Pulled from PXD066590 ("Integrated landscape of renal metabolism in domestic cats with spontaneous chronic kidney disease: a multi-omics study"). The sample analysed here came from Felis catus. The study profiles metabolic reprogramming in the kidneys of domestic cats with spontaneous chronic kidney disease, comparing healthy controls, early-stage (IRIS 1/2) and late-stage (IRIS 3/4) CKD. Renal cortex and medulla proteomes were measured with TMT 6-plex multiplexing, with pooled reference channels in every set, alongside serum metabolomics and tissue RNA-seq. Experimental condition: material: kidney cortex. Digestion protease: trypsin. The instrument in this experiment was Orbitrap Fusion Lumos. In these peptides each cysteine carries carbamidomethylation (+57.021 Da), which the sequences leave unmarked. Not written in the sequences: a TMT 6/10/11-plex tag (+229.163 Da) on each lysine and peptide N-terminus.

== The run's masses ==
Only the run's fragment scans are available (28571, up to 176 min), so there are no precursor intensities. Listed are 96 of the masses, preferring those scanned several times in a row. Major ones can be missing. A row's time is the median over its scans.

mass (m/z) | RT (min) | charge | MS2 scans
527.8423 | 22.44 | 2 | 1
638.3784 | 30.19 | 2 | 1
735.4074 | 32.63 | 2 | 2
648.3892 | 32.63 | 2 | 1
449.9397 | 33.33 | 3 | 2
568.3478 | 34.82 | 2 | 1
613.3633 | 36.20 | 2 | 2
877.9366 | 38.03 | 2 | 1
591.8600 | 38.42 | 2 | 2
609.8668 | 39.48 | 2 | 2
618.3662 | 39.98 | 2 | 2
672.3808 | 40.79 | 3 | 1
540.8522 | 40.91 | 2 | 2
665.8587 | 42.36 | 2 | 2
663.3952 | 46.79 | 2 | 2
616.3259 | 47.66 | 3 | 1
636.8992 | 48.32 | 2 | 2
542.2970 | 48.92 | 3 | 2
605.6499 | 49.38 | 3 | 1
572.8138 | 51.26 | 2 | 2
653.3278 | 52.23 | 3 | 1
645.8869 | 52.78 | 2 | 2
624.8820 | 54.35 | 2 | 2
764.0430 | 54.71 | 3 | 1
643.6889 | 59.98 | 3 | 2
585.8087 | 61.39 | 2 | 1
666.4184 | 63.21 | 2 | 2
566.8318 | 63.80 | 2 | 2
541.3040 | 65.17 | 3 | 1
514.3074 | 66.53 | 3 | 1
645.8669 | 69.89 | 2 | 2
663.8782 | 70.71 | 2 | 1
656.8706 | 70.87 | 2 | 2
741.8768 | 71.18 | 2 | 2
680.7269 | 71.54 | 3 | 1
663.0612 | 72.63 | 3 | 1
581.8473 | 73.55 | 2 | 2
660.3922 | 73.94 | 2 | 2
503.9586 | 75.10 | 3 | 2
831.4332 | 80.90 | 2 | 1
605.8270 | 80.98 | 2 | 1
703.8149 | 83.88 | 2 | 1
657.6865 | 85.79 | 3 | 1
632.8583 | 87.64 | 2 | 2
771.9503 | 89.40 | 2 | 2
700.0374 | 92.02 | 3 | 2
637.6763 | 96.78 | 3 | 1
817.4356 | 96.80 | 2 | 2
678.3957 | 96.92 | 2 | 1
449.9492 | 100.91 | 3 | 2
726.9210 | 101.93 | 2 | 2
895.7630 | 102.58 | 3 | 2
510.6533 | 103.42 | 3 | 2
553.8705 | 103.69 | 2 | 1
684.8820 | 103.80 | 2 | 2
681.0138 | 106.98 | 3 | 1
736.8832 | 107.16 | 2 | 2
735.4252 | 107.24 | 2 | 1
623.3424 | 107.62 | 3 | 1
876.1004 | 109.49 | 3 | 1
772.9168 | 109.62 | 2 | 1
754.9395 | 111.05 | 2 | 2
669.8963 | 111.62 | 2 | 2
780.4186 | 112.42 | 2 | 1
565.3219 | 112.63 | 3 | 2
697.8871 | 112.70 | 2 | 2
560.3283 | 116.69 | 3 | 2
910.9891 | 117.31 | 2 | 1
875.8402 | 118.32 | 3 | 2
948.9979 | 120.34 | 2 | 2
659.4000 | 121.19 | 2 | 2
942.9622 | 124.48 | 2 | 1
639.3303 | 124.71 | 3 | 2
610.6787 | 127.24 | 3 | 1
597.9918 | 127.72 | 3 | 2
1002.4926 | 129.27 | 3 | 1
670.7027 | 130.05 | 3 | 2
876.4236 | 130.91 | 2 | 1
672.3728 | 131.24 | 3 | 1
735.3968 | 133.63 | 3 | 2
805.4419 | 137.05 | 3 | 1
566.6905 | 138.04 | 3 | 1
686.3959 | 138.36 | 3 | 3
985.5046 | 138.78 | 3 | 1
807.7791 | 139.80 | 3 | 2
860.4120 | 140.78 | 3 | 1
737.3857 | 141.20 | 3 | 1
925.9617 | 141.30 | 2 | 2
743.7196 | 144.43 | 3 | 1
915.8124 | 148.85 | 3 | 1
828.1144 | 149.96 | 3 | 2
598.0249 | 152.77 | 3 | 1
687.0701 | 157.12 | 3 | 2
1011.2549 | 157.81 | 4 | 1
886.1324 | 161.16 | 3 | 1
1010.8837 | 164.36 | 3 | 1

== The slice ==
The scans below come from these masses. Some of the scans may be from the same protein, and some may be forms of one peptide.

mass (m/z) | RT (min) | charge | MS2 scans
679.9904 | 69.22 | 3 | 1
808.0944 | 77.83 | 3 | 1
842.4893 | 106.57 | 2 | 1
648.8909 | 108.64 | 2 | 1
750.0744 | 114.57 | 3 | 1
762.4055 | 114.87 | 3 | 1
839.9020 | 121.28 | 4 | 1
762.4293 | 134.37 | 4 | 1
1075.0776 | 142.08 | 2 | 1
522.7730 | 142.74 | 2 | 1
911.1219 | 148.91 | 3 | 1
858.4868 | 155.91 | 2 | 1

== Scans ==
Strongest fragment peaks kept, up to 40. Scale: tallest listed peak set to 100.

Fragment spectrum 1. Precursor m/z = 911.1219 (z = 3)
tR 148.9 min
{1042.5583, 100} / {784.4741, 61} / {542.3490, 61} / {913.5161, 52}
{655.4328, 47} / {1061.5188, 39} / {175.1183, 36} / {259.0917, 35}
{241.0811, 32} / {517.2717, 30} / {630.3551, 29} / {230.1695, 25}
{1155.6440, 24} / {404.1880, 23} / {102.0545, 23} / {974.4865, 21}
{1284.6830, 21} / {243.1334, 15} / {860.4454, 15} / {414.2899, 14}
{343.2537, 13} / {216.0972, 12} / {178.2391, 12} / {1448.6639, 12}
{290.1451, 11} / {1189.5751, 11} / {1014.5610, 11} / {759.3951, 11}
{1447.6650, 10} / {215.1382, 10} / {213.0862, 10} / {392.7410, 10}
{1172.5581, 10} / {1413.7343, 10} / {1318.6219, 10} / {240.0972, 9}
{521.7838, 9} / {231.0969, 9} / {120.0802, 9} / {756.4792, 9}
Identified fragments: {"imm(E)": 102.0545, "y1": 175.1183, "internal TE-H2O": 213.0862, "internal LE-CO": 215.1382, "internal QS": 216.0972, "intact tag": 230.1695, "internal TE": 231.0969, "internal EE-H2O": 241.0811, "internal LE": 243.1334, "internal EE": 259.0917, "y2": 290.1451, "b1": 343.2537, "y3": 404.1880, "b2": 414.2899, "y4": 517.2717, "b3": 542.3490, "y5": 630.3551, "b4": 655.4328, "a5": 756.4792, "y6": 759.3951, "b5": 784.4741, "y7": 860.4454, "b6": 913.5161, "y8": 974.4865, "a7": 1014.5610, "b7": 1042.5583, "y9": 1061.5188, "b8": 1155.6440, "y10-NH3": 1172.5581, "y10": 1189.5751, "b9": 1284.6830, "y11": 1318.6219, "b10": 1413.7343, "y12": 1447.6650, "y12 isotope": 1448.6639}
Match: IAQLEEELEEEQSNTELLNDR (99%)
Source protein: Myosin heavy chain 10 (MYH10, A0ABI7Z1Y0)

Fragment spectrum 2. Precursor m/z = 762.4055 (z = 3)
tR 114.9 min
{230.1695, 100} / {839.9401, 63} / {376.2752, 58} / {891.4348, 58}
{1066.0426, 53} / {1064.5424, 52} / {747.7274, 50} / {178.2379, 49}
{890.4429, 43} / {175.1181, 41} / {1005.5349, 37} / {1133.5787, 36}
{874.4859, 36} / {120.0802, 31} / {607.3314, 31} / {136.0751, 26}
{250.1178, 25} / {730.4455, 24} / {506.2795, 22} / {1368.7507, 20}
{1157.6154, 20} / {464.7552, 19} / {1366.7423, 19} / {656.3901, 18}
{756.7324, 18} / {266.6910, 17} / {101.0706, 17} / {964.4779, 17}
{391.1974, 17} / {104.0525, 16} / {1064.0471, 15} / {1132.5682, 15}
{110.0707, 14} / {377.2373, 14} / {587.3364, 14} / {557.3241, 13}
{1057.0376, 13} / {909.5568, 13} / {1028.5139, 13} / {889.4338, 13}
Identified fragments: {"imm(Q)": 101.0706, "imm(M)": 104.0525, "imm(F)": 120.0802, "y1": 175.1181, "intact tag": 230.1695, "y2++": 266.6910, "b1": 377.2373, "b2": 506.2795, "b3": 607.3314, "p-NH3+++": 756.7324, "y12++": 839.9401, "b6": 874.4859, "b8": 1133.5787}
Match: FETPGIMQFTNEEKR (99%)
Source protein: 2-oxoglutarate dehydrogenase complex component E1 (OGDH, A0ABI7XT75)

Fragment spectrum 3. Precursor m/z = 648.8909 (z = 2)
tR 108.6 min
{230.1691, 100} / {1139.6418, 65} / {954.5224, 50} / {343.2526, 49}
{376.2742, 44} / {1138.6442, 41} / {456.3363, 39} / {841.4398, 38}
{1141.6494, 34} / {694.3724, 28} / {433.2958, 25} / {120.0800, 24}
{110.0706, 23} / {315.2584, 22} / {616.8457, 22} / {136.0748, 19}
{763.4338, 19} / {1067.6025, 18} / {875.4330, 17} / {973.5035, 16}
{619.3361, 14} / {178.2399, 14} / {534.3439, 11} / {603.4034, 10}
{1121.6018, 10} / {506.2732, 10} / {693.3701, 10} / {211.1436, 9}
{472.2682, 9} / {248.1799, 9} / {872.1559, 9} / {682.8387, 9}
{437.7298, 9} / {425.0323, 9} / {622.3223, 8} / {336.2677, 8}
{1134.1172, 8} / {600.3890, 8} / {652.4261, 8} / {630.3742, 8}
Identified fragments: {"imm(F)": 120.0800, "intact tag": 230.1691, "a1": 315.2584, "b1": 343.2526, "y1": 376.2742, "y2": 433.2958, "b2": 456.3363, "y3": 534.3439, "b3": 603.4034, "y4": 694.3724, "b4": 763.4338, "y5": 841.4398, "y6": 954.5224}
Match: LLFCTGK (50%) / LIFCTGK (50%)
The sequence fits with Ile and with Leu.
Source protein: 2-oxoglutarate dehydrogenase complex component E1 (OGDH, A0ABI7XT75)

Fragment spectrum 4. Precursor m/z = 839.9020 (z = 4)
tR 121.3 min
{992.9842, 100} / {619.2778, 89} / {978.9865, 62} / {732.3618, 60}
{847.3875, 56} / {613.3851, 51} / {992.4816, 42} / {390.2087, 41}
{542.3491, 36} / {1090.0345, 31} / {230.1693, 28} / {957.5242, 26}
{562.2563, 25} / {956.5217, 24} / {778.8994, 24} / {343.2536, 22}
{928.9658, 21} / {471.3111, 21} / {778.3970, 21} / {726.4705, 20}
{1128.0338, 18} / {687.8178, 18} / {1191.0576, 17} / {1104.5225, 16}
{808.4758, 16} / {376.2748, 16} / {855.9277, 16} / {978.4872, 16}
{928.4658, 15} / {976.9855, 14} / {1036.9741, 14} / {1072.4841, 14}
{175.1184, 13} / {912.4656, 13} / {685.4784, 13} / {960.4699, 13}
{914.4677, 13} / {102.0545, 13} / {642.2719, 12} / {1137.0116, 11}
Identified fragments: {"imm(E)": 102.0545, "y1": 175.1184, "intact tag": 230.1693, "b1": 343.2536, "y4": 390.2087, "b2": 471.3111, "b3": 542.3491, "y6": 562.2563, "b4": 613.3851, "y7": 619.2778, "b5": 726.4705, "y8": 732.3618, "b13++": 778.3970, "b13++ isotope": 778.8994, "y9": 847.3875, "b7": 956.5217, "b7 isotope": 957.5242, "y10": 960.4699, "b17++": 992.4816, "y12": 1104.5225}
Match: LQAALDDEEAGGRPAMEPGN(deam)GSLDLGGDSAGR (90%)
Source protein: Uncharacterized protein (HNRNPU, A0ABI7WLZ7)

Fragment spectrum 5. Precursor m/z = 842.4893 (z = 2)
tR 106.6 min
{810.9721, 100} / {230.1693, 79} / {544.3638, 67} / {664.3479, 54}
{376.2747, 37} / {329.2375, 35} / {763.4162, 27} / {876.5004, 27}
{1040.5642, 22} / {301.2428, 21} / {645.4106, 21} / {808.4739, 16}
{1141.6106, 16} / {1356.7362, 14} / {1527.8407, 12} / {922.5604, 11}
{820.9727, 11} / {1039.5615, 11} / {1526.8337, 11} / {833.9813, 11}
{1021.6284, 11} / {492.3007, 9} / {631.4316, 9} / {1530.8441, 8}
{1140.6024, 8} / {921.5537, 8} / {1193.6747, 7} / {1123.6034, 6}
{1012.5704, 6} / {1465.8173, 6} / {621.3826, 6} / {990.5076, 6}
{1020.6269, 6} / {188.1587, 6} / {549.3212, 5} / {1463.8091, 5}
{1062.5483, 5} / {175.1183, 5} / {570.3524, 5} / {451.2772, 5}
Identified fragments: {"intact tag": 230.1693, "a1": 301.2428, "b1": 329.2375, "y1": 376.2747, "b2": 492.3007, "y3": 544.3638, "b3": 549.3212, "y4": 645.4106, "b4": 664.3479, "b5": 763.4162, "y5": 808.4739, "p-NH3++": 833.9813, "b6": 876.5004, "y6": 921.5537, "y7": 1020.6269, "b7": 1039.5615, "b8": 1140.6024}
Match: VYGDVIYTPAK (99%)
Source protein: Succinate-semialdehyde dehydrogenase (ALDH5A1, A0ABI7ZDB1)

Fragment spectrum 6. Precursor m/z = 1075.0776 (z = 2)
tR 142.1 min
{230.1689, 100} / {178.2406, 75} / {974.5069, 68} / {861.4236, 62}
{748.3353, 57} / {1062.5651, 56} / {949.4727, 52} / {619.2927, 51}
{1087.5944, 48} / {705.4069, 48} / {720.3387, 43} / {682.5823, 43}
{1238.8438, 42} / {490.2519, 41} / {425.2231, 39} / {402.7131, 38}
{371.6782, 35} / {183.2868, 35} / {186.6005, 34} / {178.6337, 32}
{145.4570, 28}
Identified fragments: {"intact tag": 230.1689, "b2": 490.2519, "b3": 619.2927, "y4": 705.4069, "a4": 720.3387, "b4": 748.3353, "b5": 861.4236, "y6": 949.4727, "b6": 974.5069, "y7": 1062.5651, "b7": 1087.5944}
Match: MEEEILLLEDQNSK (99%)
Source protein: Myosin heavy chain 10 (MYH10, A0ABI7Z1Y0)

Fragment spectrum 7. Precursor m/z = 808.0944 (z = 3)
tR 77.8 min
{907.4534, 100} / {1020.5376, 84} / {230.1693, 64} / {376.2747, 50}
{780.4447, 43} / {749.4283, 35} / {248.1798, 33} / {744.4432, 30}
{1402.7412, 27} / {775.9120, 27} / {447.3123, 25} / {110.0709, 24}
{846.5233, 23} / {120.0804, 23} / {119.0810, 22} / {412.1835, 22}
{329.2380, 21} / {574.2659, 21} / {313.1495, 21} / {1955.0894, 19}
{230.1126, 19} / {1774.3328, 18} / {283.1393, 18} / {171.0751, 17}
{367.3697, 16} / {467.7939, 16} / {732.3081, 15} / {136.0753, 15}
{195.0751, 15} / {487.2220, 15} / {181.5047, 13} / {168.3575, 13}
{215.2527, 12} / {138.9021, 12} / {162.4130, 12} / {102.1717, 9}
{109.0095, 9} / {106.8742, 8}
Identified fragments: {"intact tag": 230.1693, "internal PGQ": 283.1393, "y1": 376.2747, "internal PGQE": 412.1835, "y2": 447.3123, "y5": 749.4283, "b7": 907.4534, "b8": 1020.5376, "y11": 1402.7412}
Match: STSSSEVLPGQEELSSQAK (90%)
Source protein: RAB11 family interacting protein 5 (RAB11FIP5, A0ABI7XL84)

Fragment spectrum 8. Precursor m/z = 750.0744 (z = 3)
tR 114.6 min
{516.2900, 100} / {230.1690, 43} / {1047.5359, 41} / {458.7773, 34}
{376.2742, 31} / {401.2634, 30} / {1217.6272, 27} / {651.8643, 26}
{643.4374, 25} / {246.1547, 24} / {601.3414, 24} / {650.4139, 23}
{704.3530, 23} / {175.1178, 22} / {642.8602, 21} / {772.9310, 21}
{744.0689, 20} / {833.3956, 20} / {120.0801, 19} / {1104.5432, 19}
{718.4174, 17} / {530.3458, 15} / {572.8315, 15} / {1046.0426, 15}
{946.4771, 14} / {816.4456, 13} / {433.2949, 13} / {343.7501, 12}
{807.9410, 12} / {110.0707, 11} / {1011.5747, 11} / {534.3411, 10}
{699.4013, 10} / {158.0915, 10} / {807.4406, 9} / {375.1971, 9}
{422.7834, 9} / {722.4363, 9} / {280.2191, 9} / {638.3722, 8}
Identified fragments: {"y1-NH3": 158.0915, "y1": 175.1178, "intact tag": 230.1690, "y2": 246.1547, "b2++": 343.7501, "y3": 375.1971, "b3++": 401.2634, "b4++": 458.7773, "b5++": 516.2900, "b6++": 572.8315, "b7++": 601.3414, "b8-H2O++": 642.8602, "b8++": 651.8643, "b9-H2O++": 699.4013, "y6": 704.3530, "p-H2O+++": 744.0689, "b10++": 772.9310, "b11-H2O++": 807.4406, "b11-H2O++ isotope": 807.9410, "b11++": 816.4456, "y7": 833.3956, "y8": 946.4771, "y9": 1047.5359, "y10": 1104.5432, "y11": 1217.6272}
Match: KVDDDLGTIESLEEAR (99%)
Source protein: Myosin heavy chain 10 (MYH10, A0ABI7Z1Y0)

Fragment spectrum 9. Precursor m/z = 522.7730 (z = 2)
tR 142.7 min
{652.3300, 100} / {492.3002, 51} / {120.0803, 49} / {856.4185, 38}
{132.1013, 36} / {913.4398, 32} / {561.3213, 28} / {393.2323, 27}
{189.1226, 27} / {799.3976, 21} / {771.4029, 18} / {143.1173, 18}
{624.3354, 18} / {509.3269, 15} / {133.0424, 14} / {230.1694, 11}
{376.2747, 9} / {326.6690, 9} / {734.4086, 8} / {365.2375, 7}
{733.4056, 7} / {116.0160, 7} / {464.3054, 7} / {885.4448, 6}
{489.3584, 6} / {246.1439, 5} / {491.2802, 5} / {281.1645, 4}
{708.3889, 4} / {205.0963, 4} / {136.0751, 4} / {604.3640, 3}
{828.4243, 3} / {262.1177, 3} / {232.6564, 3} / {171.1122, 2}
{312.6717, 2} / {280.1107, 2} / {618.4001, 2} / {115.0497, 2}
Identified fragments: {"internal GG": 115.0497, "imm(F)": 120.0803, "y1": 132.1013, "imm(C(cam))": 133.0424, "imm(Y)": 136.0751, "y2-H2O": 171.1122, "y2": 189.1226, "internal FG": 205.0963, "intact tag": 230.1694, "y3": 246.1439, "internal FGG": 262.1177, "a1": 365.2375, "b1": 393.2323, "a2": 464.3054, "b2": 492.3002, "a3": 624.3354, "b3": 652.3300, "a4": 771.4029, "b4": 799.3976, "a5": 828.4243, "b5": 856.4185, "a6": 885.4448, "b6": 913.4398}
Match: YVCFGGL (99%)
Source protein: Succinate-semialdehyde dehydrogenase (ALDH5A1, A0ABI7ZDB1)

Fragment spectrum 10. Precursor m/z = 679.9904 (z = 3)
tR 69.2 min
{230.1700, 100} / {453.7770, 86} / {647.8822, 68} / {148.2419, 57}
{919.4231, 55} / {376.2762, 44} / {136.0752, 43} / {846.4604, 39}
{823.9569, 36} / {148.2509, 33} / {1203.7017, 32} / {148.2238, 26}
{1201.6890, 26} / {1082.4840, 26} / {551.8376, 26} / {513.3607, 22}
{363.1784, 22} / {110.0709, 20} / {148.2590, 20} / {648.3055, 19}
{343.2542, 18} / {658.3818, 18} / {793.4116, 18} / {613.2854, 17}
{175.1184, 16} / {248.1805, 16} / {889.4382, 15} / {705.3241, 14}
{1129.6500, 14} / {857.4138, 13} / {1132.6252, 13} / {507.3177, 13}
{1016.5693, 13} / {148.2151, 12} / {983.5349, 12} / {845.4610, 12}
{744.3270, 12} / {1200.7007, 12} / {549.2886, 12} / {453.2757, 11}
Identified fragments: {"imm(H)": 110.0709, "imm(Y)": 136.0752, "y1": 175.1184, "intact tag": 230.1700, "y5-CH4SO": 549.2886, "y5": 613.2854, "b4": 648.3055, "b5": 705.3241, "y6": 744.3270, "y7-CH4SO": 793.4116, "y7": 857.4138, "b7": 919.4231, "b8": 1082.4840}
Match: SSEN(deam)GVDYVIMGM(ox)PHR (90%)
Source protein: 2-oxoglutarate dehydrogenase complex component E1 (OGDH, A0ABI7XT75)

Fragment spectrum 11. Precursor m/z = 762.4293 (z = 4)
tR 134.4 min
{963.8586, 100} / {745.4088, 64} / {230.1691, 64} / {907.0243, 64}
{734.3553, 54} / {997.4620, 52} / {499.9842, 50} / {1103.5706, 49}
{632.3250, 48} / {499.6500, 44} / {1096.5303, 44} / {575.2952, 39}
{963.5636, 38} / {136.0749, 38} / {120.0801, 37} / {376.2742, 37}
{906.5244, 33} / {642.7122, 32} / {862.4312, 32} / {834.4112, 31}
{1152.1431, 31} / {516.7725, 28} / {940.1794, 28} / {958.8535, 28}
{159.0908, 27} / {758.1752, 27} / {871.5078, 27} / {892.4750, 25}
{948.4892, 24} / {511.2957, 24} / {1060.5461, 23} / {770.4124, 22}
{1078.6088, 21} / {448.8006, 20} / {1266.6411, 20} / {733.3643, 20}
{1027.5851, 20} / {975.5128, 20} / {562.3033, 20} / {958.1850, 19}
Identified fragments: {"imm(F)": 120.0801, "imm(Y)": 136.0749, "intact tag": 230.1691, "y1": 376.2742, "y3++": 448.8006, "y6+++": 499.6500, "y6+++ isotope": 499.9842, "b3": 632.3250, "b4": 745.4088, "p-NH3++++": 758.1752, "b5": 892.4750, "y9++": 906.5244, "y9++ isotope": 907.0243, "b6-H2O": 975.5128, "y11++": 1027.5851}
Match: CLELFTELAEDKENYKK (99%)
Source protein: Heat shock protein 90 alpha family class A member 1 (HSP90AA1, A0ABI7XXT9)

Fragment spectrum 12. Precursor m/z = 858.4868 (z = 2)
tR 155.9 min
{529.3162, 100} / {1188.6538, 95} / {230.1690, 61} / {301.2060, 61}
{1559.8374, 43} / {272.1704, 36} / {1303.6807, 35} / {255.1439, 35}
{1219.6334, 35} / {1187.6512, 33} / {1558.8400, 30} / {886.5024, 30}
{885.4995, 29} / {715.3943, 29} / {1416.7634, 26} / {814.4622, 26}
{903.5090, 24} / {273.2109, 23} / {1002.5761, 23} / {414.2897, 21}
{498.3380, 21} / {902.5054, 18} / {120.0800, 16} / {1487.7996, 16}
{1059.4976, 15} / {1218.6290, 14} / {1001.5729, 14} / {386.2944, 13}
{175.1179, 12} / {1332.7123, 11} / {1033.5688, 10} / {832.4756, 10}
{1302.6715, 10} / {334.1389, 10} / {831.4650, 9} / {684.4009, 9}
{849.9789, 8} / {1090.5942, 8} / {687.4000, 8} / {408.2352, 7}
Identified fragments: {"imm(F)": 120.0800, "y1": 175.1179, "intact tag": 230.1690, "y2-NH3": 255.1439, "y2": 272.1704, "a1": 273.2109, "b1": 301.2060, "internal FGE": 334.1389, "a2": 386.2944, "b2": 414.2897, "y4": 498.3380, "b3": 529.3162, "y6": 684.4009, "a4": 687.4000, "b4": 715.3943, "b5": 814.4622, "y7": 831.4650, "y7 isotope": 832.4756, "b6": 885.4995, "b6 isotope": 886.5024, "y8": 902.5054, "y9": 1001.5729, "y10": 1187.6512, "b9": 1218.6290, "y11": 1302.6715}
Match: AIDWVAFGEIIPR (99%)
Source protein: ATP synthase peripheral stalk subunit d, mitochondrial (ATP5PD, A0ABI8AL43)

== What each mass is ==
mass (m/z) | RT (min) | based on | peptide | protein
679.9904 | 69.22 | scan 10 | SSEN(deam)GVDYVIMGM(ox)PHR | OGDH
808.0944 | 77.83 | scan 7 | STSSSEVLPGQEELSSQAK | RAB11FIP5
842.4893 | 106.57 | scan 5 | VYGDVIYTPAK | ALDH5A1
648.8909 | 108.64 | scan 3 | LLFCTGK (I or L uncertain) | OGDH
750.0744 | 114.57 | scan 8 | KVDDDLGTIESLEEAR | MYH10
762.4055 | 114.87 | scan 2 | FETPGIMQFTNEEKR | OGDH
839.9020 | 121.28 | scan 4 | LQAALDDEEAGGRPAMEPGN(deam)GSLDLGGDSAGR | HNRNPU
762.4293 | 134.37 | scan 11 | CLELFTELAEDKENYKK | HSP90AA1
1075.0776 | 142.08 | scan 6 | MEEEILLLEDQNSK | MYH10
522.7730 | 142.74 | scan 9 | YVCFGGL | ALDH5A1
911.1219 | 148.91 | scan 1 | IAQLEEELEEEQSNTELLNDR | MYH10
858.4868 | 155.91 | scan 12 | AIDWVAFGEIIPR | ATP5PD

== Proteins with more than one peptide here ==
- Scans 1, 6 and 8: 3 peptides of Myosin heavy chain 10 (MYH10, A0ABI7Z1Y0). These scans cover residues 1004-1017, 1400-1415 and 1759-1779 of its 2026 residues.
- Scans 2, 3 and 10: 3 peptides of 2-oxoglutarate dehydrogenase complex component E1 (OGDH, A0ABI7XT75). These scans cover residues 249-263, 308-323 and 912-918 of its 1034 residues.
- Scans 5 and 9: 2 peptides of Succinate-semialdehyde dehydrogenase (ALDH5A1, A0ABI7ZDB1). These scans cover residues 162-172 and 517-523 of its 523 residues.